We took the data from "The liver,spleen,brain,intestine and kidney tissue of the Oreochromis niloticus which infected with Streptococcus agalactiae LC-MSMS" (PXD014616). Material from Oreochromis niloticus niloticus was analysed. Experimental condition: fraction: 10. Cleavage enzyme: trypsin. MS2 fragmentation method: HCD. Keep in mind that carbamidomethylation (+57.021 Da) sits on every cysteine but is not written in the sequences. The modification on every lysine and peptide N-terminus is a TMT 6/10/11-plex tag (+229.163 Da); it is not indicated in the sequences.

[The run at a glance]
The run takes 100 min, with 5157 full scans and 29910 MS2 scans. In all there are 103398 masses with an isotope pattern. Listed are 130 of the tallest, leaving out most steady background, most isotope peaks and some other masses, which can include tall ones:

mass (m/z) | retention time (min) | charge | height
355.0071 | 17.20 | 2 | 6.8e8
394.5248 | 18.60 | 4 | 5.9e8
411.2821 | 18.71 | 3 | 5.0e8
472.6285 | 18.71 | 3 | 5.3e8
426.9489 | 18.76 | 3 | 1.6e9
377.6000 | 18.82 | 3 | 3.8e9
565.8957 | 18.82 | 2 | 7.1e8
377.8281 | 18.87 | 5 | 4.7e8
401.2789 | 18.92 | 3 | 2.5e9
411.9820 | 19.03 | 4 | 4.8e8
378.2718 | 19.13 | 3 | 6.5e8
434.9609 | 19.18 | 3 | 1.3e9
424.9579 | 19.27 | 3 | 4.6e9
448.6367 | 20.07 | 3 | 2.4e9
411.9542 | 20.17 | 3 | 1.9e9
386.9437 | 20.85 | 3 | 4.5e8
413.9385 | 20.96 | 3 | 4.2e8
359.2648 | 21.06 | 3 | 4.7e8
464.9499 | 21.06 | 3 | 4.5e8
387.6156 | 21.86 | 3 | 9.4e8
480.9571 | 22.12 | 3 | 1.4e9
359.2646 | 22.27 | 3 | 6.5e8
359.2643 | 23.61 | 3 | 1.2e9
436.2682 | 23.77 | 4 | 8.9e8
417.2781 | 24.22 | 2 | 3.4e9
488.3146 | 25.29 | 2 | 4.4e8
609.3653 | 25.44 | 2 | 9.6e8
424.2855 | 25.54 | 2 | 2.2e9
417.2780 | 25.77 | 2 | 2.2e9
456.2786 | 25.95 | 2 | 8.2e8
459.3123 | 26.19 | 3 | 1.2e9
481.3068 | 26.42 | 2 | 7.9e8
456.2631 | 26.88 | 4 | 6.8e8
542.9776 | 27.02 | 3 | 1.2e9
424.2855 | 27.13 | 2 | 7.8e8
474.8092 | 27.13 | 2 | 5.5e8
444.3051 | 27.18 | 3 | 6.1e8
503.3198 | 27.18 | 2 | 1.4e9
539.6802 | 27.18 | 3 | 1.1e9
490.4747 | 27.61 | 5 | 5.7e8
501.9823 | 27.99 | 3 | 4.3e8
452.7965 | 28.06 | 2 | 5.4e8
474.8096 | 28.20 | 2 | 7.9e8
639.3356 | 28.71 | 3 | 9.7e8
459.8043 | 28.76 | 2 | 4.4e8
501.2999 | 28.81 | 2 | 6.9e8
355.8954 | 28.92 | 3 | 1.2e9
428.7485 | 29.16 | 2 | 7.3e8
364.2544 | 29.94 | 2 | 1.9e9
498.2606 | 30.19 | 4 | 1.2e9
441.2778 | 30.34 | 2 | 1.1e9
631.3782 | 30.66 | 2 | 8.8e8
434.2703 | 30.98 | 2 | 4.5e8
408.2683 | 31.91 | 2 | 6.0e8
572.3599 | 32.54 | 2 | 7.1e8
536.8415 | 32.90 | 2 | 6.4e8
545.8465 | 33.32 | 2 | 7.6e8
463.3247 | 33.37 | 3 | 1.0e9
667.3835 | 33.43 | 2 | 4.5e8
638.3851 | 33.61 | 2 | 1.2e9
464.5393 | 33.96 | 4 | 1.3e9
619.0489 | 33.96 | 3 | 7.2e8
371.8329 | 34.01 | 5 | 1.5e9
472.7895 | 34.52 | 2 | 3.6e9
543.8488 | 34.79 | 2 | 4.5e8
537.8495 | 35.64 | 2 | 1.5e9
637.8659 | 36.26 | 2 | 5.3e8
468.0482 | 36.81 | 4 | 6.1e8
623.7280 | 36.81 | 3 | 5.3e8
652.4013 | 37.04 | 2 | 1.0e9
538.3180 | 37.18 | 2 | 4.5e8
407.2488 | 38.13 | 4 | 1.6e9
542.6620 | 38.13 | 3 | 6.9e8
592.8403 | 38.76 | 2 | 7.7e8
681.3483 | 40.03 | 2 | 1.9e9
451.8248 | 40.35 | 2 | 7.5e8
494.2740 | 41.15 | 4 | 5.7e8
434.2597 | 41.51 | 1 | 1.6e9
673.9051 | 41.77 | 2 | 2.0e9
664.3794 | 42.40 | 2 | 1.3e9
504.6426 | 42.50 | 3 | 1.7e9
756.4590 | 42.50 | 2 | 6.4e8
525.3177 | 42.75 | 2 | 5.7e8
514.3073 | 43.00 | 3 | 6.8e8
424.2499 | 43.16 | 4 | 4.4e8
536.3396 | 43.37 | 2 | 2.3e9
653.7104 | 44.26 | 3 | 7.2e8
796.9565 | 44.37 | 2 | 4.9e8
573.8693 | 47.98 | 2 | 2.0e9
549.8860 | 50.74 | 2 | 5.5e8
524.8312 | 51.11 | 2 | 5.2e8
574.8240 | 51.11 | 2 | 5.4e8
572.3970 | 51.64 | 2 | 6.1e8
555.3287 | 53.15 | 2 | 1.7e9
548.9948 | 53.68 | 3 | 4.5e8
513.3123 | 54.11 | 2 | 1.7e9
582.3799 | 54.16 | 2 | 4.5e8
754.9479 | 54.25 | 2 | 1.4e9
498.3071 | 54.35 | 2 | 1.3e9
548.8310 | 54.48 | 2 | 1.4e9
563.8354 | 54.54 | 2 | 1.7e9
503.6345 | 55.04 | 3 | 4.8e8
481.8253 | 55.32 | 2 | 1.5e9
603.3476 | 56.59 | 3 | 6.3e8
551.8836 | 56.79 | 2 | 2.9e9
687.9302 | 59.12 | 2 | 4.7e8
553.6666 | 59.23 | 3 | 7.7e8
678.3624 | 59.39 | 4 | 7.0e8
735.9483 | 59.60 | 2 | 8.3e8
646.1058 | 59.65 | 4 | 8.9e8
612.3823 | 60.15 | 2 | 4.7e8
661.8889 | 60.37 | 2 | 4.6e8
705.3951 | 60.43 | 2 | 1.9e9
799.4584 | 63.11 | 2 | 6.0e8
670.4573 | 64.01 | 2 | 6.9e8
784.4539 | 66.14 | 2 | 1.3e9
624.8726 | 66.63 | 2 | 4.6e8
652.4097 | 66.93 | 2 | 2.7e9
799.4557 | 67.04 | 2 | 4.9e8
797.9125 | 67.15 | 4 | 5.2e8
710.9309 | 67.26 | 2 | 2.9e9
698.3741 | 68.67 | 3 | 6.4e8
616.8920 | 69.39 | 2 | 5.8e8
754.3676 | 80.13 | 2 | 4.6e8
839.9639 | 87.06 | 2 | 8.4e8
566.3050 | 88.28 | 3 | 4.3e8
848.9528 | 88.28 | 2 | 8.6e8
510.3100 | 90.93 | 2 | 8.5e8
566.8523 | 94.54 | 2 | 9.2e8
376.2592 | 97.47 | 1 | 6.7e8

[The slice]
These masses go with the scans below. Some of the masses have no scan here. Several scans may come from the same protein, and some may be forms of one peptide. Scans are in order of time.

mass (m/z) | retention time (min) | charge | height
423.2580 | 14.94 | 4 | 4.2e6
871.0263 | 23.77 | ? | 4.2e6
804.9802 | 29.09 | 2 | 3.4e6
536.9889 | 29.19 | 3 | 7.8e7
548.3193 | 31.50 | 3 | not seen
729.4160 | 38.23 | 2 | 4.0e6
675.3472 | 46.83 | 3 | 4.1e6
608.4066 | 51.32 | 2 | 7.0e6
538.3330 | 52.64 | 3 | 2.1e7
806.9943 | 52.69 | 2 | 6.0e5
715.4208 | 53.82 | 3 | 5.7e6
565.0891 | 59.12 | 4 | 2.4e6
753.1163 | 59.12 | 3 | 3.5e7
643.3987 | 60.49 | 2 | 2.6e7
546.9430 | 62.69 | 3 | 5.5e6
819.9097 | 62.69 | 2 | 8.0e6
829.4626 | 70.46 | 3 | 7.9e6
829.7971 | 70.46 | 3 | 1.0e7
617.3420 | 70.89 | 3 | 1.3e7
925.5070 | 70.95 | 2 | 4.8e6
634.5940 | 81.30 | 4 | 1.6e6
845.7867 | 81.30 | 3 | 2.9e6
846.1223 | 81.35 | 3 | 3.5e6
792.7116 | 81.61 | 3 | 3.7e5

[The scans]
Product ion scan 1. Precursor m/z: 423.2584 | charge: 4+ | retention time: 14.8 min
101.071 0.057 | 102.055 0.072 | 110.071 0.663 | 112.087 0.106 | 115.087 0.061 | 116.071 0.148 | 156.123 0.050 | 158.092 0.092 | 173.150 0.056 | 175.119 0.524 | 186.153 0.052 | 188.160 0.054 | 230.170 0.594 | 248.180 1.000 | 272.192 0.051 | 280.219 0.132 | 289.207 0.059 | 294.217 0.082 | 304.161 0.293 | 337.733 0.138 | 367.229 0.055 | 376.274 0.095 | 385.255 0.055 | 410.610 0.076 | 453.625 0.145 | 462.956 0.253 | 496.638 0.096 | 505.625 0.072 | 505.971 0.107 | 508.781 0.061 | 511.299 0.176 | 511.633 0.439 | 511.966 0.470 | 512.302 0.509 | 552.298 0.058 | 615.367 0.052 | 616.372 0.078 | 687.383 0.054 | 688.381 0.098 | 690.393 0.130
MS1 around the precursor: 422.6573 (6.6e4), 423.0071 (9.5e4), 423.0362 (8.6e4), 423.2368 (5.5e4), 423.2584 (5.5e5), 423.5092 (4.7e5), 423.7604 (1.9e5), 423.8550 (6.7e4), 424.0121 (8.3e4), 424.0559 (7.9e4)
Ion assignments: 175.119 [y1+ +R], 304.161 [y2+ +E], 508.781 [y6++], 552.298 [y7++ +S], 294.217 [b1++ +K], 337.733 [b2++ +S], 462.956 [b6+++], 505.971 [b7+++ +E], 158.092 [y1-NH3+], 102.055 [Imm-E], 112.087 [Imm-R-NH3], 230.170 [cleaved tag]
Top hit: KSPEKEER
Chance of being right: 55%
Alternative assignments: something else (prob. 45%)
From: Protein XRP2 (RP2, I3JAA0), if the peptide is right

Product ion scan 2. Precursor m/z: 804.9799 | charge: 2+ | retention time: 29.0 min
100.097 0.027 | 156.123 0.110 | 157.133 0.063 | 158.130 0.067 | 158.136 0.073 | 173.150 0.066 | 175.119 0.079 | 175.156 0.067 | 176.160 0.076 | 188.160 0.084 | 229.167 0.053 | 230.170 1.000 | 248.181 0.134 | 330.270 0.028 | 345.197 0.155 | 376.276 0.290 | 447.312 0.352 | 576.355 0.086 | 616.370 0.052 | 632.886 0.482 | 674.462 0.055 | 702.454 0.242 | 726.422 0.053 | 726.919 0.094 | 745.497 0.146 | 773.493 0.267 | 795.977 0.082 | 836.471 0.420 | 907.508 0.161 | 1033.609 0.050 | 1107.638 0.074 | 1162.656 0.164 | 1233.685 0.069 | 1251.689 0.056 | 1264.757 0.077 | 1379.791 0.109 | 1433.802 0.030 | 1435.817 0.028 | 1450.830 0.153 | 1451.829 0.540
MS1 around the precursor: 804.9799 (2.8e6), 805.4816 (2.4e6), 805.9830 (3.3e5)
Ion assignments: 376.276 [y1+ +K], 447.312 [y2+ +A], 576.355 [y3+ +E], 836.471 [y5+ +PY], 907.508 [y6+ +A], 1264.757 [y7+ +K], 632.886 [y7++], 345.197 [b1+ +D], 702.454 [b2+ +K], 773.493 [b3+ +A], 1033.609 [b5+ +PY], 1162.656 [b6+ +E], 1233.685 [b7+ +A], 674.462 [a2+], 745.497 [a3+], 795.977 [p-H2O++], 230.170 [cleaved tag]
Top hit: DKAPYEAK
Chance of being right: 99%
Alternative assignments: none found
From: High mobility group protein B2 (HMGB2, I3JI16)

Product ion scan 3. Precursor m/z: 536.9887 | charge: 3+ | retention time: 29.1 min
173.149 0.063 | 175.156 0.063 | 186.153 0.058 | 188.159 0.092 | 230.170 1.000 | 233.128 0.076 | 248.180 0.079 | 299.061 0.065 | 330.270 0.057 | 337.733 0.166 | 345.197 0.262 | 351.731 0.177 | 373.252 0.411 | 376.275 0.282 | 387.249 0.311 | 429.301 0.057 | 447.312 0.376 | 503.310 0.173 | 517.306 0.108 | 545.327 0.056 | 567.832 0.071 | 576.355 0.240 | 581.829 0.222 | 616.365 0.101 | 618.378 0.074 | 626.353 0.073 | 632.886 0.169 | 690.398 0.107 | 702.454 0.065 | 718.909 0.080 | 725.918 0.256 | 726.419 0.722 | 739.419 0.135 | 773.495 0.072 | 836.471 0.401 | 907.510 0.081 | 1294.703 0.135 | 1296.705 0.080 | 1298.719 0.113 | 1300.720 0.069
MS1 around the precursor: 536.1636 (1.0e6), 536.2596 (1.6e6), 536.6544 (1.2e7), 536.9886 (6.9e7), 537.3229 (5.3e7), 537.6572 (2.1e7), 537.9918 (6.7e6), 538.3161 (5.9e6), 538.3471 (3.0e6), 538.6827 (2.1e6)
Same neutral mass as scan 2, at another charge and at about the same time. Recurring here: scan 2's b2+, b3+, y1+, y2+, y3+, y5+, y6+ and y7++.
Ion assignments: 376.275 [y1+ +K], 447.312 [y2+ +A], 576.355 [y3+ +E], 739.419 [y4+ +Y], 836.471 [y5+ +P], 907.510 [y6+ +A], 632.886 [y7++ +K], 345.197 [b1+ +D], 702.454 [b2+ +K], 351.731 [b2++], 773.495 [b3+ +A], 387.249 [b3++], 517.306 [b5++ +PY], 581.829 [b6++ +E], 429.301 [y2-H2O+], 230.170 [cleaved tag]
Top hit: DKAPYEAK
Chance of being right: 99%
Alternative assignments: none found
From: High mobility group protein B2 (HMGB2, I3JI16)

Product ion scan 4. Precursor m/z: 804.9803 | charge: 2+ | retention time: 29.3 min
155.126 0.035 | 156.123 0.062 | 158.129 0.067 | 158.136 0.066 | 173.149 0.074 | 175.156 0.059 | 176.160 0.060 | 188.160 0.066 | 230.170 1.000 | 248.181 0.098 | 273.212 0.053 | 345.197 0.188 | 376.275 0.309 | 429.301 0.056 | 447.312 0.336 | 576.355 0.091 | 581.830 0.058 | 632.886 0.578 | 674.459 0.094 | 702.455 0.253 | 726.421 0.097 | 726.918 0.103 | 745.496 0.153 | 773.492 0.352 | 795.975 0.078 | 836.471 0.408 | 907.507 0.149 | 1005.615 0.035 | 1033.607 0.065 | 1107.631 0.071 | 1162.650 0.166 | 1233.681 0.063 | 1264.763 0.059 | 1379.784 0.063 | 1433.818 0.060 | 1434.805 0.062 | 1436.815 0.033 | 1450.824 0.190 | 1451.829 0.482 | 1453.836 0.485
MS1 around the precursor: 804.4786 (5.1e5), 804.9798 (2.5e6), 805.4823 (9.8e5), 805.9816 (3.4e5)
The same precursor as scan 2 and at about the same time. Shared peaks include scan 2's b7+, y1+, y2+, y3+, y5+, y6+, y7+ and y7++.
Ion assignments: 376.275 [y1+ +K], 447.312 [y2+ +A], 576.355 [y3+ +E], 836.471 [y5+ +PY], 907.507 [y6+ +A], 1264.763 [y7+ +K], 632.886 [y7++], 345.197 [b1+ +D], 702.455 [b2+ +K], 773.492 [b3+ +A], 1033.607 [b5+ +PY], 1162.650 [b6+ +E], 581.830 [b6++], 1233.681 [b7+ +A], 429.301 [y2-H2O+], 674.459 [a2+], 745.496 [a3+], 1005.615 [a5+], 795.975 [p-H2O++], 230.170 [cleaved tag]
Top hit: DKAPYEAK
Chance of being right: 99%
Alternative assignments: none found
From: High mobility group protein B2 (HMGB2, I3JI16)

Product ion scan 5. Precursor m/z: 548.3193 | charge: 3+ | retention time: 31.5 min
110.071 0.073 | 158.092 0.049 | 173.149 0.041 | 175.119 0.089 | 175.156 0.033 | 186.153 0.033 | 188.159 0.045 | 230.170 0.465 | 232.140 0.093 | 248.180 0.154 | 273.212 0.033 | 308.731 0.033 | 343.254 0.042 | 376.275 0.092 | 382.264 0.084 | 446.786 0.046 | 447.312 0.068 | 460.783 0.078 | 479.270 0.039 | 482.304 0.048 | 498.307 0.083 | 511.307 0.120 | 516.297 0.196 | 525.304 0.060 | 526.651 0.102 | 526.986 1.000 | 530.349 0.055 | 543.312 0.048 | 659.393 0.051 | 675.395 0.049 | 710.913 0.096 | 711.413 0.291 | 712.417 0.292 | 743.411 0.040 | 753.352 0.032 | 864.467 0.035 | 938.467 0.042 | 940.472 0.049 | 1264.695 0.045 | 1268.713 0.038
Ion assignments: 376.275 [y1+ +K], 447.312 [y2+ +A], 460.783 [b4++], 525.304 [b5++ +E], 530.349 [y3-CH4SO+], 659.393 [y4-CH4SO+], 516.297 [b5-H2O++], 526.986 [p-CH4SO+++], 230.170 [cleaved tag]
Top hit: GKFEEM[Oxidation]AK
Chance of being right: 90%
Alternative assignments: none found
From: High mobility group protein B2 (HMGB2, I3JI16)

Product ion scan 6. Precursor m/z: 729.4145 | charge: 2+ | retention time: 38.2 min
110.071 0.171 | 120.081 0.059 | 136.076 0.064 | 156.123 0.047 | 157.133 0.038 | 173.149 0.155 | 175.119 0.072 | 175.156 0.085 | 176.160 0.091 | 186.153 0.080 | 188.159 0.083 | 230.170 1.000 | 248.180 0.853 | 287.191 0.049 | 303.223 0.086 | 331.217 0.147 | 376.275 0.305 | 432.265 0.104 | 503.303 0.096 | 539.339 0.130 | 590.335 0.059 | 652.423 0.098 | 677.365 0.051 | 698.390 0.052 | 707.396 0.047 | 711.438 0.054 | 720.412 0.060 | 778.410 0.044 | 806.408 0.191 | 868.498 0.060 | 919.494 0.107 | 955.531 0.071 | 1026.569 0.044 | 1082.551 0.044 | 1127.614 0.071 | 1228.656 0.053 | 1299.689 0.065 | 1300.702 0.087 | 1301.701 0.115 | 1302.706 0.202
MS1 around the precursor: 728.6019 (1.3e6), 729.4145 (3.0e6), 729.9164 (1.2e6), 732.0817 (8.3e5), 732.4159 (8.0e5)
Ion assignments: 376.275 [y1+ +K], 539.339 [y2+ +Y], 652.423 [y3+ +L], 868.498 [y5+ +SE], 955.531 [y6+ +S], 1026.569 [y7+ +A], 1127.614 [y8+ +T], 331.217 [b1+ +T], 432.265 [b2+ +T], 503.303 [b3+ +A], 590.335 [b4+ +S], 677.365 [b5+ +S], 806.408 [b6+ +E], 919.494 [b7+ +L], 1082.551 [b8+ +Y], 303.223 [a1+], 778.410 [a6+], 720.412 [p-H2O++], 136.076 [Imm-Y], 230.170 [cleaved tag]
Top hit: TTASSELYK
Chance of being right: 99%
Alternative assignments: none found
From: Protein kinase domain-containing protein (LOC102082348, I3JWZ1)

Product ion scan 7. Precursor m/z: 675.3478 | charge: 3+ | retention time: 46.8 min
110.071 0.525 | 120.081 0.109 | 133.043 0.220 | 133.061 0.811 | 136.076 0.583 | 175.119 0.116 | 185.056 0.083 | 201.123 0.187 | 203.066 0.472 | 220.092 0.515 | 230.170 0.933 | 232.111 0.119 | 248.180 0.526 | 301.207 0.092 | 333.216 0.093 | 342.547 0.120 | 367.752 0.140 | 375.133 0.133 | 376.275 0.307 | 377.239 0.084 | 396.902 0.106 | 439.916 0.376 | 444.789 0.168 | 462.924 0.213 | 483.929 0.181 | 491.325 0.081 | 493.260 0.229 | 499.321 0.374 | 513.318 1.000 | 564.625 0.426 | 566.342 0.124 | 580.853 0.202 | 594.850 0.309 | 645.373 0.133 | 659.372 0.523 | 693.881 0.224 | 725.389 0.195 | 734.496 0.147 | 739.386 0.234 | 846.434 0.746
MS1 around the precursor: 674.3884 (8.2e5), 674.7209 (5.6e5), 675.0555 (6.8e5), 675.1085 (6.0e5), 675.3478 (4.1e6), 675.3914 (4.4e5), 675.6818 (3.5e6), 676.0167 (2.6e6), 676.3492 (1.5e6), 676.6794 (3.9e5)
Ion assignments: 133.061 [y1+ +N], 220.092 [y2+ +S], 377.239 [b1+ +F], 734.496 [b2+ +K], 367.752 [b2++], 444.789 [b4++ +PG], 513.318 [b5++ +H], 594.850 [b6++ +Y], 659.372 [b7++ +E], 739.386 [b8++ +C], 846.434 [b10++ +VD], 203.066 [y2-NH3+], 201.123 [int. IS], 375.133 [int. CVD], 110.071 [Imm-H], 120.081 [Imm-F], 133.043 [Imm-C(cam)], 136.076 [Imm-Y], 230.170 [cleaved tag]
Top hit: FKPGHYECVDISN
Chance of being right: 99%
Alternative assignments: none found
From: Glutaredoxin-1 (GLRX, A0A669DPR4)

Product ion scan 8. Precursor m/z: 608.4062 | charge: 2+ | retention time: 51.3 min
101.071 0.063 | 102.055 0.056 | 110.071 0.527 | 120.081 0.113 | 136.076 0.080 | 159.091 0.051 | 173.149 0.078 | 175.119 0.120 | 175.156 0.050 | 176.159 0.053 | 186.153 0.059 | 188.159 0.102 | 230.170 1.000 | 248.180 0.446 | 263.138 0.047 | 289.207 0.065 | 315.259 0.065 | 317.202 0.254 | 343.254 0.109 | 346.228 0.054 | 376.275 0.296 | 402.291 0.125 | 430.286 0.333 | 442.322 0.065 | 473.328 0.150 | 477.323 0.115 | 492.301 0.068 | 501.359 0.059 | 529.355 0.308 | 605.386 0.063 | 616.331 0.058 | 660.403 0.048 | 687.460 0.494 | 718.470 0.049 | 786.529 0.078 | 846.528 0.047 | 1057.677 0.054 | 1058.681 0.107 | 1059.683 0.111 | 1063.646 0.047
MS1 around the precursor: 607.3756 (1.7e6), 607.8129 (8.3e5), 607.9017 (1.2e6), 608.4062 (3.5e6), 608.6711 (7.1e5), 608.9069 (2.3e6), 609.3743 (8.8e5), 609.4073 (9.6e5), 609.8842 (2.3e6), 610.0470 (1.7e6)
Ion assignments: 376.275 [y1+ +K], 477.323 [y2+ +T], 687.460 [y4+ +PL], 786.529 [y5+ +V], 317.202 [b1+ +S], 430.286 [b2+ +I], 529.355 [b3+ +V], 289.207 [a1+], 402.291 [a2+], 501.359 [a3+], 230.170 [cleaved tag]
Top hit: SIVPLTK
Chance of being right: 95%
Alternative assignments: none found
From: Protein XRP2 (RP2, I3JAA0)

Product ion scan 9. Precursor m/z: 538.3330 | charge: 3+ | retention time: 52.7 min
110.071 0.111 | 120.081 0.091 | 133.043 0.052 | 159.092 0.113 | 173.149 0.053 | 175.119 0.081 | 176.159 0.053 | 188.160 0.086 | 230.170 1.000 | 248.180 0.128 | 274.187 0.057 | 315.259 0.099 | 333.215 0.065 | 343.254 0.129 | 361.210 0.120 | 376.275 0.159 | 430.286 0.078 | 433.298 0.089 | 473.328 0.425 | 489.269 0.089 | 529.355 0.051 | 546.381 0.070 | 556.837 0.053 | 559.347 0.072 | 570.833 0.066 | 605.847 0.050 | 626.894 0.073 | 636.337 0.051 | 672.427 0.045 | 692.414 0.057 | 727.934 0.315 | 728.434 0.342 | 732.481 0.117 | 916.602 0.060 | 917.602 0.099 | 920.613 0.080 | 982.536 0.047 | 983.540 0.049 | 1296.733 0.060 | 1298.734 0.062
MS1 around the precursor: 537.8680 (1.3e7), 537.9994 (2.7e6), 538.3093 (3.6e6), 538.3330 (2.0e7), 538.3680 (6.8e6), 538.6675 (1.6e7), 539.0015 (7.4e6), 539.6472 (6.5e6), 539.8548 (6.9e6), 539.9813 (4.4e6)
Ion assignments: 376.275 [y1+ +K], 473.328 [y2+ +P], 626.894 [y6++], 361.210 [b1+ +M], 489.269 [b2+ +Q], 636.337 [b3+ +F], 570.833 [b5++ +FK], 333.215 [a1+], 120.081 [Imm-F], 230.170 [cleaved tag]
Top hit: MQFFKPK
Chance of being right: 99%
Alternative assignments: none found
From: glutathione transferase (ddt, I3KP17)

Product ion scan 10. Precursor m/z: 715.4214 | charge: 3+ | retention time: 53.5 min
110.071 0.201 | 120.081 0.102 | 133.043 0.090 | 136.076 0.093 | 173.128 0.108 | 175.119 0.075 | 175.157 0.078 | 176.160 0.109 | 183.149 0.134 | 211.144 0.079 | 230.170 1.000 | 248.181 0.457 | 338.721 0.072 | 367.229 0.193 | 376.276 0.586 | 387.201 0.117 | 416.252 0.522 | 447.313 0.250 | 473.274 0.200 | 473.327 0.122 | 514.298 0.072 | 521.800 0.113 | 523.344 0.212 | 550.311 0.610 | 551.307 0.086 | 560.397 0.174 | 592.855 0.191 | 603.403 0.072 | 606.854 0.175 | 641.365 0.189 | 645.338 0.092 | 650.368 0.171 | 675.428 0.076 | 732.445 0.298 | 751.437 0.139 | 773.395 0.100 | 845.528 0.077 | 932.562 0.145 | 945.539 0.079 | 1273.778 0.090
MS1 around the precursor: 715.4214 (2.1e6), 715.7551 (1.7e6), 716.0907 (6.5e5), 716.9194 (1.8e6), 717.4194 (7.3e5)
Ion assignments: 376.276 [y1+ +K], 447.313 [y2+ +A], 560.397 [y3+ +I], 675.428 [y4+ +D], 732.445 [y5+ +G], 845.528 [y6+ +I], 932.562 [y7+ +S], 416.252 [b3++ +KED], 945.539 [b4+ +N], 473.274 [b4++], 521.800 [b5++ +P], 550.311 [b6++ +G], 606.854 [b7++ +I], 650.368 [b8++ +S], 641.365 [b8-H2O++], 230.170 [cleaved tag]
Top hit: KEDNPGISIGDIAK
Chance of being right: 99%
Alternative assignments: none found
From: High mobility group protein B2 (HMGB2, I3JI16)

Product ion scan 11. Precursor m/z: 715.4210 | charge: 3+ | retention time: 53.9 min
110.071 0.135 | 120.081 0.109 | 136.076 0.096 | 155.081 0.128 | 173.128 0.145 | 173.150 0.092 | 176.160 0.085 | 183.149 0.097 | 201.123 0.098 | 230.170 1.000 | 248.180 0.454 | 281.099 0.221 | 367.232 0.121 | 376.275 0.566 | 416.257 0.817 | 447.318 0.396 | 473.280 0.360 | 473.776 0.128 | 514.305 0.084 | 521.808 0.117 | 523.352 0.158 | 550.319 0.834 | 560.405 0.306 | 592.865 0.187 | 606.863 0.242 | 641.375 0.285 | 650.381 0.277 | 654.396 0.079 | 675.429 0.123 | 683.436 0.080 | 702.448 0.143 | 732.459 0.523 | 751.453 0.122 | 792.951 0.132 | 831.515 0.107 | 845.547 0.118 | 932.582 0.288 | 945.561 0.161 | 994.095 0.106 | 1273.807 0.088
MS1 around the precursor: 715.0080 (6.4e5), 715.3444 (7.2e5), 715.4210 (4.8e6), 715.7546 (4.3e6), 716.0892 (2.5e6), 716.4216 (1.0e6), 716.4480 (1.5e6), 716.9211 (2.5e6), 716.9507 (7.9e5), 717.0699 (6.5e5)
Same precursor as scan 10 and at about the same time. Shared peaks include scan 10's b8++, y1+, y2+, y3+, y4+, y5+, y6+ and y7+.
Ion assignments: 376.275 [y1+ +K], 447.318 [y2+ +A], 560.405 [y3+ +I], 675.429 [y4+ +D], 732.459 [y5+ +G], 845.547 [y6+ +I], 932.582 [y7+ +S], 831.515 [b3+ +KED], 416.257 [b3++], 945.561 [b4+ +N], 473.280 [b4++], 521.808 [b5++ +P], 550.319 [b6++ +G], 606.863 [b7++ +I], 650.381 [b8++ +S], 792.951 [b11++ +IGD], 641.375 [b8-H2O++]
Top hit: KEDNPGISIGDIAK
Chance of being right: 99%
Alternative assignments: none found
From: High mobility group protein B2 (HMGB2, I3JI16)

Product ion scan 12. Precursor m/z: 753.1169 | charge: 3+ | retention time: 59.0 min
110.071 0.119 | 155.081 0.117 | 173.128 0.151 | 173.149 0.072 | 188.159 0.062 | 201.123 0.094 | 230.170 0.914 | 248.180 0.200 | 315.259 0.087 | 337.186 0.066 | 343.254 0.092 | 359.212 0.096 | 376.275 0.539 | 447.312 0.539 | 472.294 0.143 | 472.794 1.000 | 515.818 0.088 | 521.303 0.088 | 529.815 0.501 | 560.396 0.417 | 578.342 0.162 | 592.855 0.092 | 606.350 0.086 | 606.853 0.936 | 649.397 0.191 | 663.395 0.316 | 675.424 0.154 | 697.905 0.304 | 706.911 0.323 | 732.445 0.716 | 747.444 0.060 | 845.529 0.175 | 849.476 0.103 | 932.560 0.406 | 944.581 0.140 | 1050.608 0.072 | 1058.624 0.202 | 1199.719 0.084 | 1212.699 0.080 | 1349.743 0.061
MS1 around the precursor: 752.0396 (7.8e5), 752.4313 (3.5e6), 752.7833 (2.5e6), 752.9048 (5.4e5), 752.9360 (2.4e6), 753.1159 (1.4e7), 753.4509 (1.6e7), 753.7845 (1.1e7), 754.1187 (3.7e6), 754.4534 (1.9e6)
Against scan 10, this peptide measures about 113.09 Da heavier. Recurring here: scan 10's y1+, y2+, y3+, y4+, y5+, y6+ and y7+. Shifted by that mass, divided by the ion's charge: that scan's b3++ to 472.794 (b4++ here), b4+ to 1058.624 (b5+ here), b4++ to 529.815 (b5++ here), b5++ to 578.342 (b6++ here), b6++ to 606.853 (b7++ here).
Ion assignments: 376.275 [y1+ +K], 447.312 [y2+ +A], 560.396 [y3+ +I], 675.424 [y4+ +D], 732.445 [y5+ +G], 845.529 [y6+ +I], 932.560 [y7+ +S], 1199.719 [y10+ +PGI], 343.254 [b1+ +I], 944.581 [b4+ +KED], 472.794 [b4++], 1058.624 [b5+ +N], 529.815 [b5++], 578.342 [b6++ +P], 1212.699 [b7+ +G], 606.853 [b7++], 663.395 [b8++ +I], 706.911 [b9++ +S], 849.476 [b12++ +IGD], 521.303 [b5-NH3++], 697.905 [b9-H2O++], 315.259 [a1+], 747.444 [p-NH3+++], 155.081 [int. PG], 173.128 [int. IS-CO], 201.123 [int. IS], 230.170 [cleaved tag]
Top hit: IKEDNPGISIGDIAK
Chance of being right: 99%
Alternative assignments: none found
From: High mobility group protein B2 (HMGB2, I3JI16)

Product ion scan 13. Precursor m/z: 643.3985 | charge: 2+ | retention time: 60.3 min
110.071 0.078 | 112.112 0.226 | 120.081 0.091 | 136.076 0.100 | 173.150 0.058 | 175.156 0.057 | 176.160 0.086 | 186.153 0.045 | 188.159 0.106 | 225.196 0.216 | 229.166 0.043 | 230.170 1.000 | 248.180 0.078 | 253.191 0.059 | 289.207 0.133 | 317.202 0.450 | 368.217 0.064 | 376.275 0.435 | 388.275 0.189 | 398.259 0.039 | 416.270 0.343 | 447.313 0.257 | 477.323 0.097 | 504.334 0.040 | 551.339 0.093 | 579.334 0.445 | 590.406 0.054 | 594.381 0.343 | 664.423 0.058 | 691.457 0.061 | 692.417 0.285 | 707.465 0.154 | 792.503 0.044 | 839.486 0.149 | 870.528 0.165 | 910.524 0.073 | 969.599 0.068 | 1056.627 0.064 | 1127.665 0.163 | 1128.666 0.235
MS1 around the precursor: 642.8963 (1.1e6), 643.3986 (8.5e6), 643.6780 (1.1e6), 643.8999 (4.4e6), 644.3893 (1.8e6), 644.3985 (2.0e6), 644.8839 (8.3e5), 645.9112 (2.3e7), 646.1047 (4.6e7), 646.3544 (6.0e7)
Ion assignments: 376.275 [y1+ +K], 447.313 [y2+ +A], 594.381 [y3+ +F], 707.465 [y4+ +I], 870.528 [y5+ +Y], 969.599 [y6+ +V], 317.202 [b1+ +S], 416.270 [b2+ +V], 579.334 [b3+ +Y], 692.417 [b4+ +I], 839.486 [b5+ +F], 910.524 [b6+ +A], 398.259 [b2-H2O+], 289.207 [a1+], 388.275 [a2+], 551.339 [a3+], 664.423 [a4+], 120.081 [Imm-F], 136.076 [Imm-Y], 230.170 [cleaved tag]
Top hit: SVYIFAK
Chance of being right: 99%
Alternative assignments: none found
From: glutathione transferase (ddt, I3KP17)

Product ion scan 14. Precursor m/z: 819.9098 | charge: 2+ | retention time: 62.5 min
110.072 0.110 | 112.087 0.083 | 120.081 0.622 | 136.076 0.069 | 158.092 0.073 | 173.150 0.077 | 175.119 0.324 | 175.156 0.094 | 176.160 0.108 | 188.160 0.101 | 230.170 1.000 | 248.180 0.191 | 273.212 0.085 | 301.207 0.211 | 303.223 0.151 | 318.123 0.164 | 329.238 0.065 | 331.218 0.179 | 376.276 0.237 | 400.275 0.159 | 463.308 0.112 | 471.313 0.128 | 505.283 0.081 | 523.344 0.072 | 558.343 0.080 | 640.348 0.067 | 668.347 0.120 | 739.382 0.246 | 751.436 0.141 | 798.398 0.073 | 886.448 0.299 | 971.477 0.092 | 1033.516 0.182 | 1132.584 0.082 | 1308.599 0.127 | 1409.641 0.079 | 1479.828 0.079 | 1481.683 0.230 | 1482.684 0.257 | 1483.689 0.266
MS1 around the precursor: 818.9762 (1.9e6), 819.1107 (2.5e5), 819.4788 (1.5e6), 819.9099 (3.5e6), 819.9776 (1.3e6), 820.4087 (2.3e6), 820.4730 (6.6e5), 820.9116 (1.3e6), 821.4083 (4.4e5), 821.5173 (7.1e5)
Ion assignments: 175.119 [y1+ +R], 971.477 [y8+], 1308.599 [y11+ +SSY], 331.218 [b1+ +T], 505.283 [b3+ +SS], 668.347 [b4+ +Y], 739.382 [b5+ +A], 886.448 [b6+ +F], 1033.516 [b7+ +F], 1132.584 [b8+ +V], 158.092 [y1-NH3+], 318.123 [y2-NH3+], 303.223 [a1+], 640.348 [a4+], 112.087 [Imm-R-NH3], 120.081 [Imm-F], 136.076 [Imm-Y], 230.170 [cleaved tag]
Top hit: TSSYAFFVATCR
Chance of being right: 99%
Alternative assignments: none found
From: High mobility group protein B2 (HMGB2, I3JI16)

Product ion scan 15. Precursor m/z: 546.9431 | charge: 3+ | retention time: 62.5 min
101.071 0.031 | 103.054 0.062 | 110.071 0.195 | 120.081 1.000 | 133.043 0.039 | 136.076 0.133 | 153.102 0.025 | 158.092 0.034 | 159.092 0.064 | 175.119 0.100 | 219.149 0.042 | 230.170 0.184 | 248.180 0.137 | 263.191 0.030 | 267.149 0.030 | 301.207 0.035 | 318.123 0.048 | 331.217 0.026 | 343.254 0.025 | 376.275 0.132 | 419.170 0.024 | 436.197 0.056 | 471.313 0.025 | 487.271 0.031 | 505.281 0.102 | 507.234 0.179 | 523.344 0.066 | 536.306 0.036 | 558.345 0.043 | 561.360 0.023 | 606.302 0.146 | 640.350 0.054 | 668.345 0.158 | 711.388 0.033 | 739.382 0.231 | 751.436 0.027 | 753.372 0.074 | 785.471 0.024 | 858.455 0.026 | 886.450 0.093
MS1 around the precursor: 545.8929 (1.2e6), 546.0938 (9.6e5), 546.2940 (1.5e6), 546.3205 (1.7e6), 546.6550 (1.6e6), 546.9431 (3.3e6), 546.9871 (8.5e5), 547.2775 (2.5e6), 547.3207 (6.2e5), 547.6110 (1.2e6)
The same neutral mass as scan 14, in a different charge state and at about the same time. Recurring here: scan 14's b1+, b3+, b4+, b5+, b6+ and y1+.
Ion assignments: 175.119 [y1+ +R], 436.197 [y3+ +TC], 507.234 [y4+ +A], 606.302 [y5+ +V], 753.372 [y6+ +F], 331.217 [b1+ +T], 505.281 [b3+ +SS], 668.345 [b4+ +Y], 739.382 [b5+ +A], 886.450 [b6+ +F], 158.092 [y1-NH3+], 318.123 [y2-NH3+], 419.170 [y3-NH3+], 487.271 [b3-H2O+], 640.350 [a4+], 711.388 [a5+], 858.455 [a6+], 120.081 [Imm-F], 133.043 [Imm-C(cam)], 136.076 [Imm-Y], 230.170 [cleaved tag]
Top hit: TSSYAFFVATCR
Chance of being right: 99%
Alternative assignments: none found
From: High mobility group protein B2 (HMGB2, I3JI16)

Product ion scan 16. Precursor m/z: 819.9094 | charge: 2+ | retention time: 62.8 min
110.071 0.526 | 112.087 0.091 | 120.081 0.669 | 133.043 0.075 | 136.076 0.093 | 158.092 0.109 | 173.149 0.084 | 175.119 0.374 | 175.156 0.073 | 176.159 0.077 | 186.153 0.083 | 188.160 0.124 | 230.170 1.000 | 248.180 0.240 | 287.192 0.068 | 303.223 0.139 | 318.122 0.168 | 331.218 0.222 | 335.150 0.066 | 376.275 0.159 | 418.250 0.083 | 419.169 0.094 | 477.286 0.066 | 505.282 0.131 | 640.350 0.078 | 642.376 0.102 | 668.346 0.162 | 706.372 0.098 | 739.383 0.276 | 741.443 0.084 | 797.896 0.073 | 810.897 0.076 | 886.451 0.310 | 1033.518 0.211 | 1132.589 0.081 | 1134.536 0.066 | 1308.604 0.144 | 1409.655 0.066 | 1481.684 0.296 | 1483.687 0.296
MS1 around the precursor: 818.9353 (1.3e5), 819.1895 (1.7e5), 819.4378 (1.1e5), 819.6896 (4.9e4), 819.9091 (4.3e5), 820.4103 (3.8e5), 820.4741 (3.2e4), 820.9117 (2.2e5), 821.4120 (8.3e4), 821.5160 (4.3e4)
Same precursor as scan 14 and at about the same time. Recurring here: scan 14's b3+, b4+, b5+, b6+, b7+, b8+, y1+ and y11+.
Ion assignments: 175.119 [y1+ +R], 335.150 [y2+ +C], 1134.536 [y9+], 1308.604 [y11+ +SS], 331.218 [b1+ +T], 418.250 [b2+ +S], 505.282 [b3+ +S], 668.346 [b4+ +Y], 739.383 [b5+ +A], 886.451 [b6+ +F], 1033.518 [b7+ +F], 1132.589 [b8+ +V], 158.092 [y1-NH3+], 318.122 [y2-NH3+], 419.169 [y3-NH3+], 303.223 [a1+], 477.286 [a3+], 640.350 [a4+], 112.087 [Imm-R-NH3], 120.081 [Imm-F], 133.043 [Imm-C(cam)], 136.076 [Imm-Y], 230.170 [cleaved tag]
Top hit: TSSYAFFVATCR
Chance of being right: 99%
Alternative assignments: none found
From: High mobility group protein B2 (HMGB2, I3JI16)

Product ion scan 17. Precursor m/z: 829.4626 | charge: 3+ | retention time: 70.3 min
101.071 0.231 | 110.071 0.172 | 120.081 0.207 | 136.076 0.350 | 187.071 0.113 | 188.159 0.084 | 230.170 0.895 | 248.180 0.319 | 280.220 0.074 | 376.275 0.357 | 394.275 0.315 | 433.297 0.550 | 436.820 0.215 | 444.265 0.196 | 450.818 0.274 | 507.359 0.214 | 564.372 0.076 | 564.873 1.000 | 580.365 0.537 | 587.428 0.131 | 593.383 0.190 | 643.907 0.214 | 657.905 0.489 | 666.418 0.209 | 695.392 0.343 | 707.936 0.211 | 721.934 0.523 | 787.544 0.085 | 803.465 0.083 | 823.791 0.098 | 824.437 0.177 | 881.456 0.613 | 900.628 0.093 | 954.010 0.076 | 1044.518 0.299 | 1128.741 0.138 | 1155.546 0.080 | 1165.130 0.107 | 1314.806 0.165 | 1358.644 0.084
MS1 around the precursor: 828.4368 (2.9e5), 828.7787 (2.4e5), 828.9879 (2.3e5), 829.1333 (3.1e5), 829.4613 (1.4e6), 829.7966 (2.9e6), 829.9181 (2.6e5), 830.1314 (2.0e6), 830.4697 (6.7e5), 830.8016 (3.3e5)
Ion assignments: 376.275 [y1+ +K], 433.297 [y2+ +G], 580.365 [y3+ +F], 695.392 [y4+ +D], 824.437 [y5+ +E], 881.456 [y6+ +G], 1044.518 [y7+ +Y], 1358.644 [y10+ +GEQ], 587.428 [b1+ +K], 787.544 [b3+ +LS], 394.275 [b3++], 900.628 [b4+ +L], 450.818 [b4++], 507.359 [b5++ +L], 1128.741 [b6+ +D], 564.873 [b6++], 593.383 [b7++ +G], 1314.806 [b8+ +E], 657.905 [b8++], 721.934 [b9++ +Q], 803.465 [b10++ +Y], 954.010 [b13++ +GED], 1155.546 [y8-NH3+], 823.791 [p-NH3+++], 187.071 [int. GE], 101.071 [Imm-Q], 120.081 [Imm-F], 136.076 [Imm-Y], 230.170 [cleaved tag]
Top hit: KLSLLDGEQYGEDFGK
Chance of being right: 99%
Alternative assignments: none found
From: glutathione transferase (ddt, I3KP17)

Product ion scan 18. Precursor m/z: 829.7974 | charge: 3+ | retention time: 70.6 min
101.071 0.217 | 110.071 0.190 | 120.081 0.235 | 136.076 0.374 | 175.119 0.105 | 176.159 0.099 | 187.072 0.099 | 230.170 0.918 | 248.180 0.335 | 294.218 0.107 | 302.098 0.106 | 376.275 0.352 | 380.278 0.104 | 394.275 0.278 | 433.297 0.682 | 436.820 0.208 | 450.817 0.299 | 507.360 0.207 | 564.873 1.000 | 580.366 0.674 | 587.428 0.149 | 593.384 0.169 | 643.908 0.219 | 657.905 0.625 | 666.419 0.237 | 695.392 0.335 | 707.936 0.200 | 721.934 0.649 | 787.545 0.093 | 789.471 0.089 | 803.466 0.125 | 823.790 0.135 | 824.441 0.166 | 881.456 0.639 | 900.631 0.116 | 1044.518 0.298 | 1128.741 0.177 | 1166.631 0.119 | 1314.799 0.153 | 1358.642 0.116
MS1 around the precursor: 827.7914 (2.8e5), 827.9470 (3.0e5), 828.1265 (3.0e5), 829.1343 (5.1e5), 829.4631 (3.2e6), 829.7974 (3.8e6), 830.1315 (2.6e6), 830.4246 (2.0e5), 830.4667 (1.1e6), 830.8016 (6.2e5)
Ion assignments: 376.275 [y1+ +K], 433.297 [y2+ +G], 580.366 [y3+ +F], 695.392 [y4+ +D], 824.441 [y5+ +E], 881.456 [y6+ +G], 1044.518 [y7+ +Y], 1358.642 [y10+ +GEQ], 587.428 [b1+ +K], 294.218 [b1++], 787.545 [b3+ +LS], 394.275 [b3++], 900.631 [b4+ +L], 450.817 [b4++], 507.360 [b5++ +L], 1128.741 [b6+ +D], 564.873 [b6++], 593.384 [b7++ +G], 1314.799 [b8+ +E], 657.905 [b8++], 721.934 [b9++ +Q], 803.466 [b10++ +Y], 823.790 [p-NH3+++], 187.072 [int. GE], 302.098 [int. DGE], 101.071 [Imm-Q], 120.081 [Imm-F], 136.076 [Imm-Y], 230.170 [cleaved tag]
Top hit: KLSLLDGEQYGEDFGK via the M+1 peak
Chance of being right: 99%
Alternative assignments: none found
From: glutathione transferase (ddt, I3KP17)

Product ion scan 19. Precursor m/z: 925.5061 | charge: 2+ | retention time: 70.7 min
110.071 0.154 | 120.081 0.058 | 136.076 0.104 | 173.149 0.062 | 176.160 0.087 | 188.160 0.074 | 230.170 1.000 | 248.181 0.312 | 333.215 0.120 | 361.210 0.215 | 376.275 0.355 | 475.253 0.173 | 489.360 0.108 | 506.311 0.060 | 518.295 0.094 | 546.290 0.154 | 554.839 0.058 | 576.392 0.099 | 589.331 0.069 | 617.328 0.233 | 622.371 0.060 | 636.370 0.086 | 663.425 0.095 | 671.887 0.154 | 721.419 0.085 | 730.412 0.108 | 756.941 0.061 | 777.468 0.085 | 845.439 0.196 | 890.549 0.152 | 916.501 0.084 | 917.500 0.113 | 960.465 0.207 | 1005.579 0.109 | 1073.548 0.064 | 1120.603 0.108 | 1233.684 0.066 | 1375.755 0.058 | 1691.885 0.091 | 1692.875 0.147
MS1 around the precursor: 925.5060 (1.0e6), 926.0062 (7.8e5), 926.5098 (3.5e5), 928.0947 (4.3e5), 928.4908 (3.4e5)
Ion assignments: 376.275 [y1+ +K], 489.360 [y2+ +L], 576.392 [y3+ +S], 663.425 [y4+ +S], 777.468 [y5+ +N], 890.549 [y6+ +L], 1005.579 [y7+ +D], 1120.603 [y8+ +D], 1233.684 [y9+ +L], 1375.755 [y11+ +AA], 361.210 [b1+ +M], 475.253 [b2+ +N], 546.290 [b3+ +A], 617.328 [b4+ +A], 730.412 [b5+ +L], 845.439 [b6+ +D], 960.465 [b7+ +D], 1073.548 [b8+ +L], 333.215 [a1+], 518.295 [a3+], 589.331 [a4+], 916.501 [p-H2O++], 230.170 [cleaved tag]
Top hit: MNAALDDLNSSLK
Chance of being right: 99%
Alternative assignments: none found
From: glutathione transferase (ddt, I3KP17)

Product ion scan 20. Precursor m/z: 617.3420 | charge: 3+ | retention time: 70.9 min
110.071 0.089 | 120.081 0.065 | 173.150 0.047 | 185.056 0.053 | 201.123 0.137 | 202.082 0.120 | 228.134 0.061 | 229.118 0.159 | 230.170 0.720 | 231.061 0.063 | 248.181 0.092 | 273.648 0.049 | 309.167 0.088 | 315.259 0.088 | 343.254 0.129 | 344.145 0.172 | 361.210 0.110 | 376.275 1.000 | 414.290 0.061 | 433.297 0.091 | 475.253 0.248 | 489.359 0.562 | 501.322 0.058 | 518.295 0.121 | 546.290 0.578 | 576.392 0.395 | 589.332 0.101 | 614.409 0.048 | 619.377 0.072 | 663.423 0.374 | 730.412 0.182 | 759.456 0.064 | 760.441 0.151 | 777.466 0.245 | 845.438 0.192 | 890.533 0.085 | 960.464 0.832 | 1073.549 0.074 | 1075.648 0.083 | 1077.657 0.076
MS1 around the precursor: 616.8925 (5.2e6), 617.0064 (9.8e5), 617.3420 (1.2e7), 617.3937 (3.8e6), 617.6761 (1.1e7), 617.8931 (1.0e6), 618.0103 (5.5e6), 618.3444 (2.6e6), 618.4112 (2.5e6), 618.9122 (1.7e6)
The same neutral mass as scan 19, in a different charge state and at about the same time. Shared peaks include scan 19's b6+, b7+, b8+, y1+, y2+, y3+, y4+ and y5+.
Ion assignments: 376.275 [y1+ +K], 489.359 [y2+ +L], 576.392 [y3+ +S], 663.423 [y4+ +S], 777.466 [y5+ +N], 361.210 [b1+ +M], 475.253 [b2+ +N], 546.290 [b3+ +A], 730.412 [b5+ +AL], 845.438 [b6+ +D], 960.464 [b7+ +D], 1073.549 [b8+ +L], 759.456 [y5-H2O+], 760.441 [y5-NH3+], 518.295 [a3+], 201.123 [int. SL], 202.082 [int. NS], 228.134 [int. LN], 229.118 [int. LD], 231.061 [int. DD], 344.145 [int. LDD], 230.170 [cleaved tag]
Top hit: MNAALDDLNSSLK
Chance of being right: 99%
Alternative assignments: none found
From: glutathione transferase (ddt, I3KP17)

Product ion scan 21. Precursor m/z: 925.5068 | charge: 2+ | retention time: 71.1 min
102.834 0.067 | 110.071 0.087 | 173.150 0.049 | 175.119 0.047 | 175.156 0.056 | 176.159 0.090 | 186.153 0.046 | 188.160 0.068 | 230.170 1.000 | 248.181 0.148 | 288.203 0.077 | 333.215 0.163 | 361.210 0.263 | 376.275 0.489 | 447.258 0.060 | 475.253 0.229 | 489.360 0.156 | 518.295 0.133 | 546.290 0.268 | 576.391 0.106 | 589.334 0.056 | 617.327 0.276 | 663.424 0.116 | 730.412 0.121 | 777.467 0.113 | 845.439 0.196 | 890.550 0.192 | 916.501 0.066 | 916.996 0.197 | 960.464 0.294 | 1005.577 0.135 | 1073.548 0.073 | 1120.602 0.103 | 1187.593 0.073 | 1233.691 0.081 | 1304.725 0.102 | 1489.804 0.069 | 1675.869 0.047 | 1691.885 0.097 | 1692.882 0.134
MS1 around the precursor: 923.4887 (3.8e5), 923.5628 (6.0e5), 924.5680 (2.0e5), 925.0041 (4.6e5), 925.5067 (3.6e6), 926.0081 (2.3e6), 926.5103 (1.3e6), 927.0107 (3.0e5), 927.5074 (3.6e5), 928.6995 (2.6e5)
The same precursor as scan 19 and at about the same time. Recurring here: that scan's y2+, y3+, y4+, y5+, y6+, y7+, y8+ and y9+.
Ion assignments: 376.275 [y1+ +K], 489.360 [y2+ +L], 576.391 [y3+ +S], 663.424 [y4+ +S], 777.467 [y5+ +N], 890.550 [y6+ +L], 1005.577 [y7+ +D], 1120.602 [y8+ +D], 1233.691 [y9+ +L], 1304.725 [y10+ +A], 1489.804 [y12+ +NA], 361.210 [b1+ +M], 475.253 [b2+ +N], 546.290 [b3+ +A], 617.327 [b4+ +A], 730.412 [b5+ +L], 845.439 [b6+ +D], 960.464 [b7+ +D], 1073.548 [b8+ +L], 1187.593 [b9+ +N], 333.215 [a1+], 447.258 [a2+], 518.295 [a3+], 589.334 [a4+], 916.501 [p-H2O++], 916.996 [p-NH3++], 230.170 [cleaved tag]
Top hit: MNAALDDLNSSLK
Chance of being right: 99%
Alternative assignments: none found
From: glutathione transferase (ddt, I3KP17)

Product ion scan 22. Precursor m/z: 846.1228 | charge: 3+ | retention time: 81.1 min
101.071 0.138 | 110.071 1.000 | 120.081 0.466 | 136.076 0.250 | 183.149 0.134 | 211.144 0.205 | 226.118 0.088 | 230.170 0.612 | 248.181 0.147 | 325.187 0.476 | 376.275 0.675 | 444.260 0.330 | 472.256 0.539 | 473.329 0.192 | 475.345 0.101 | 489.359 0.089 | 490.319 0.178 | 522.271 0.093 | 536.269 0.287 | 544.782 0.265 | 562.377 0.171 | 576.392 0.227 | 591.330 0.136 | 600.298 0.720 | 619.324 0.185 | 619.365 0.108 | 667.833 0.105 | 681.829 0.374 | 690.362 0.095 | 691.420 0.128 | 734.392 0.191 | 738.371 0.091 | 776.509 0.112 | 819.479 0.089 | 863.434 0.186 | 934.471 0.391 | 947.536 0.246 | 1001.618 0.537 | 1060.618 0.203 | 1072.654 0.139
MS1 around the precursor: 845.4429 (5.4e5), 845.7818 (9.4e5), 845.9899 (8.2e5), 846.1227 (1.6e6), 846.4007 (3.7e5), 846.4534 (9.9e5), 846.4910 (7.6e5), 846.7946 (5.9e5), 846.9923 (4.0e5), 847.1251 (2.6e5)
Ion assignments: 376.275 [y1+ +K], 475.345 [y2+ +V], 562.377 [y3+ +S], 691.420 [y4+ +E], 819.479 [y5+ +Q], 947.536 [y7+ +GA], 1060.618 [y8+ +L], 619.365 [b3+ +ELF], 734.392 [b4+ +D], 863.434 [b5+ +E], 934.471 [b6+ +A], 536.269 [b7++ +H], 600.298 [b8++ +Q], 681.829 [b9++ +Y], 738.371 [b10++ +I], 101.071 [Imm-Q], 110.071 [Imm-H], 120.081 [Imm-F], 136.076 [Imm-Y], 230.170 [cleaved tag]
Top hit: ELFDEAHQYILGAQESVK via the M+1 peak
Chance of being right: 99%
Alternative assignments: none found
From: glutathione transferase (ddt, I3KP17)

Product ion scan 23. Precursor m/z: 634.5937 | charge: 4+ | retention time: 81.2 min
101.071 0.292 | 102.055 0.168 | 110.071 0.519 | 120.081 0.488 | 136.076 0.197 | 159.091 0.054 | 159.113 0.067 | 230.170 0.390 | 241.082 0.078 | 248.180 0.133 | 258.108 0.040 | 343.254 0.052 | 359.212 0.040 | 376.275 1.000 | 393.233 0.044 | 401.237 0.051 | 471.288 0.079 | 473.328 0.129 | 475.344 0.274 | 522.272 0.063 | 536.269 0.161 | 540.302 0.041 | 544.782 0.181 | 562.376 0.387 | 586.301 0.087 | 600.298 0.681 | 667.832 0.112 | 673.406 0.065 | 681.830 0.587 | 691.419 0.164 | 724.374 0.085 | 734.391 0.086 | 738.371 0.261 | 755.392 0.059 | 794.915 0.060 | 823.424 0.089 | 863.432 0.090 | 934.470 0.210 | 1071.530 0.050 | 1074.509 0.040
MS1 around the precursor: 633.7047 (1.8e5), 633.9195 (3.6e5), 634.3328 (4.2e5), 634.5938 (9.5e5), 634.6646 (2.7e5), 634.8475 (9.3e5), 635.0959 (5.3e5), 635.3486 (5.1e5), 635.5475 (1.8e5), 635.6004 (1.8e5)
Ion assignments: 376.275 [y1+ +K], 475.344 [y2+ +V], 562.376 [y3+ +S], 691.419 [y4+ +E], 359.212 [b1+ +E], 734.391 [b4+ +LFD], 863.432 [b5+ +E], 934.470 [b6+ +A], 1071.530 [b7+ +H], 536.269 [b7++], 600.298 [b8++ +Q], 681.830 [b9++ +Y], 738.371 [b10++ +I], 794.915 [b11++ +L], 823.424 [b12++ +G], 673.406 [y4-H2O+], 401.237 [y5-H2O++], 258.108 [int. QE], 101.071 [Imm-Q], 102.055 [Imm-E], 110.071 [Imm-H], 120.081 [Imm-F], 136.076 [Imm-Y], 230.170 [cleaved tag]
Top hit: ELFDEAHQYILGAQESVK
Chance of being right: 99%
Alternative assignments: none found
From: glutathione transferase (ddt, I3KP17)

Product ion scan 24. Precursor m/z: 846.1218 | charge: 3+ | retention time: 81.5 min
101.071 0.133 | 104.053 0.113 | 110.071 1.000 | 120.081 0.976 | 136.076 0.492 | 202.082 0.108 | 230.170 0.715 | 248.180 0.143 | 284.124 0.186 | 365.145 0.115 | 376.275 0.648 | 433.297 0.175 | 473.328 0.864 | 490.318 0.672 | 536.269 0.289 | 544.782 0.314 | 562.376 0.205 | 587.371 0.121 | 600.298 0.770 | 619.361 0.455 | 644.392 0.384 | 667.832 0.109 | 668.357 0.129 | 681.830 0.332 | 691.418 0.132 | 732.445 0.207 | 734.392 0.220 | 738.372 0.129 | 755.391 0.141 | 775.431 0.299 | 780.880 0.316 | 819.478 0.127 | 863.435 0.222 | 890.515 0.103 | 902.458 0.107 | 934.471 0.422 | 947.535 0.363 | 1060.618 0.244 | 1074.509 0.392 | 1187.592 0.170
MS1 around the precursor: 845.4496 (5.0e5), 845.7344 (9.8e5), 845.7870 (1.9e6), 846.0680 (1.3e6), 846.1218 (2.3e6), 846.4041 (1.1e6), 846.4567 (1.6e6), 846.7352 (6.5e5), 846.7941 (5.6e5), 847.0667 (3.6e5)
Ion assignments: 376.275 [y1+ +K], 562.376 [y3+ +SV], 691.418 [y4+ +E], 819.478 [y5+ +Q], 890.515 [y6+ +A], 947.535 [y7+ +G], 1060.618 [y8+ +L], 619.361 [b3+ +ELF], 734.392 [b4+ +D], 863.435 [b5+ +E], 934.471 [b6+ +A], 536.269 [b7++ +H], 600.298 [b8++ +Q], 681.830 [b9++ +Y], 738.372 [b10++ +I], 101.071 [Imm-Q], 110.071 [Imm-H], 120.081 [Imm-F], 136.076 [Imm-Y], 230.170 [cleaved tag]
Top hit: ELFDEAHQYILGAQESVK via the M+1 peak
Chance of being right: 99%
Alternative assignments: none found
From: glutathione transferase (ddt, I3KP17)

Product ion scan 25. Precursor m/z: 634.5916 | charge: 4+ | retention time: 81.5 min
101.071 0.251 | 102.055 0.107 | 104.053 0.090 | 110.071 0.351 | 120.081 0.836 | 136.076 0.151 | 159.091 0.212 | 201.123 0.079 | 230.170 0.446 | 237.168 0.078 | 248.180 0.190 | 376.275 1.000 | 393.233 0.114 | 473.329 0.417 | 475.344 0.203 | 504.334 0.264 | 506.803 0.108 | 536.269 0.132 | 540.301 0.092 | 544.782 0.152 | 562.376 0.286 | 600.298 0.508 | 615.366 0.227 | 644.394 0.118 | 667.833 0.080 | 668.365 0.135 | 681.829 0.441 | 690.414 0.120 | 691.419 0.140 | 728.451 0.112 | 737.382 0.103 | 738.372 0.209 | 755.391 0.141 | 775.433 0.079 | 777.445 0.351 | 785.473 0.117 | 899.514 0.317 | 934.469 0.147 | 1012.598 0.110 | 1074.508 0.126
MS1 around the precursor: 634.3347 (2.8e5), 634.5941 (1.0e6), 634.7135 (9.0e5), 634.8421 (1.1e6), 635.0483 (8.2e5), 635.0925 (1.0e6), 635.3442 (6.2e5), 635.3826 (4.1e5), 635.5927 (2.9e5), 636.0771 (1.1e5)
Same precursor as scan 23 and at about the same time. The peaks in common include that scan's b7++, b8++, b9++, b10++, y1+, y2+, y3+ and y4+.
Ion assignments: 376.275 [y1+ +K], 475.344 [y2+ +V], 562.376 [y3+ +S], 691.419 [y4+ +E], 934.469 [b6+], 536.269 [b7++ +H], 600.298 [b8++ +Q], 681.829 [b9++ +Y], 738.372 [b10++ +I], 101.071 [Imm-Q], 102.055 [Imm-E], 110.071 [Imm-H], 120.081 [Imm-F], 136.076 [Imm-Y], 230.170 [cleaved tag]
Top hit: ELFDEAHQYILGAQESVK
Chance of being right: 99%
Alternative assignments: none found
From: glutathione transferase (ddt, I3KP17)

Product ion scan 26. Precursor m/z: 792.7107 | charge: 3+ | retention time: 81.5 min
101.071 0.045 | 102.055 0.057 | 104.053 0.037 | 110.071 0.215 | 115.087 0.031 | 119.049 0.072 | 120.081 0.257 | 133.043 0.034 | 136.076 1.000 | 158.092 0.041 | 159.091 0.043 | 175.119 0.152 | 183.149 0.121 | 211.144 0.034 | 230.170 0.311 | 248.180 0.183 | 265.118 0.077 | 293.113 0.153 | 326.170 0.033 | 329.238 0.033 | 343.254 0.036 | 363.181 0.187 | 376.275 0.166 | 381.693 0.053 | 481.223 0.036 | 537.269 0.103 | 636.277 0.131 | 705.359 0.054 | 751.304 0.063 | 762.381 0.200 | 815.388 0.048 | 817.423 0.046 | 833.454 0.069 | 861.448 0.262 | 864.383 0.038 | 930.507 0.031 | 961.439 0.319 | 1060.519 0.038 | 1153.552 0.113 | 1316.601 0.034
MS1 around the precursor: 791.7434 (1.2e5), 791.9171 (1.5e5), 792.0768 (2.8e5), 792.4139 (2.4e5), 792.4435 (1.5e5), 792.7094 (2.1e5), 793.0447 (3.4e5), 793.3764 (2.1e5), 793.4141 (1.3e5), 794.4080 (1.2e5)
Ion assignments: 175.119 [y1+ +R], 363.181 [y3+ +GM], 636.277 [y6+ +TGD], 751.304 [y7+ +D], 864.383 [y8+ +L], 961.439 [y9+ +P], 481.223 [y9++], 537.269 [b2+ +FC], 705.359 [b4+ +PA], 762.381 [b5+ +G], 861.448 [b6+ +V], 1153.552 [b8+ +YE], 158.092 [y1-NH3+], 833.454 [a6+], 183.149 [int. PL-CO], 211.144 [int. PL], 265.118 [int. YE-CO], 293.113 [int. YE], 326.170 [int. PLD], 102.055 [Imm-E], 104.053 [Imm-M], 120.081 [Imm-F], 133.043 [Imm-C(cam)], 136.076 [Imm-Y], 230.170 [cleaved tag]
Top hit: FCPAGVYEYVPLDTGDGMR
Chance of being right: 99%
Alternative assignments: none found
From: Electron transfer flavoprotein-ubiquinone oxidoreductase (ETFDH, A0A669C9S4)

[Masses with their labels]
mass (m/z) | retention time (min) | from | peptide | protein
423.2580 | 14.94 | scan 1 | KSPEKEER (uncertain) | RP2, if the peptide is right
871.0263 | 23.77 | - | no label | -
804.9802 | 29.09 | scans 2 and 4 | DKAPYEAK | HMGB2
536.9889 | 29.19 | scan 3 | DKAPYEAK | HMGB2
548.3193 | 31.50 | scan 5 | GKFEEM[Oxidation]AK | HMGB2
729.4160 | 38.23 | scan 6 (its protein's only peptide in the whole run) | TTASSELYK | Protein kinase domain-containing protein (I3JWZ1) (rests on one peptide)
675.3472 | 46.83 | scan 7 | FKPGHYECVDISN | GLRX
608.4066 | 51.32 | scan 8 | SIVPLTK | RP2
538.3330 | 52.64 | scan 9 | MQFFKPK | ddt
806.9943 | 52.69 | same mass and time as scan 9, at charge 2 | MQFFKPK | ddt
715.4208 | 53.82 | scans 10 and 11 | KEDNPGISIGDIAK | HMGB2
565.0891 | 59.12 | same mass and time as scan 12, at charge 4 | IKEDNPGISIGDIAK | HMGB2
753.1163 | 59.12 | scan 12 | IKEDNPGISIGDIAK | HMGB2
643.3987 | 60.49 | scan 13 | SVYIFAK | ddt
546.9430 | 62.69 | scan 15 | TSSYAFFVATCR | HMGB2
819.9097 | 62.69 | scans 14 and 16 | TSSYAFFVATCR | HMGB2
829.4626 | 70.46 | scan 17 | KLSLLDGEQYGEDFGK | ddt
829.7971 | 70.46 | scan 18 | KLSLLDGEQYGEDFGK via the M+1 peak | ddt
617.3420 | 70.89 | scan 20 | MNAALDDLNSSLK | ddt
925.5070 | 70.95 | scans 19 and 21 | MNAALDDLNSSLK | ddt
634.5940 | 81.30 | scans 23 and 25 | ELFDEAHQYILGAQESVK | ddt
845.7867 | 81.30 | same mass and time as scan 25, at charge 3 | ELFDEAHQYILGAQESVK | ddt
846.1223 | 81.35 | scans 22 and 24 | ELFDEAHQYILGAQESVK via the M+1 peak | ddt
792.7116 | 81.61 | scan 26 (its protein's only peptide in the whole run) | FCPAGVYEYVPLDTGDGMR | ETFDH (rests on one peptide)

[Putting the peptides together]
- Scans 2, 3, 4, 5, 10, 11, 12, 14, 15 and 16: 5 peptides of High mobility group protein B2 (HMGB2, I3JI16). These scans cover residues 13-24, 58-65, 114-128 and 141-148 of its 214 residues.
- Scans 9, 13, 17, 18, 19, 20, 21, 22, 23, 24 and 25: 5 peptides of glutathione transferase (ddt, I3KP17). These scans cover residues 16-22, 32-47, 133-145, 205-222 and 229-235 of its 241 residues.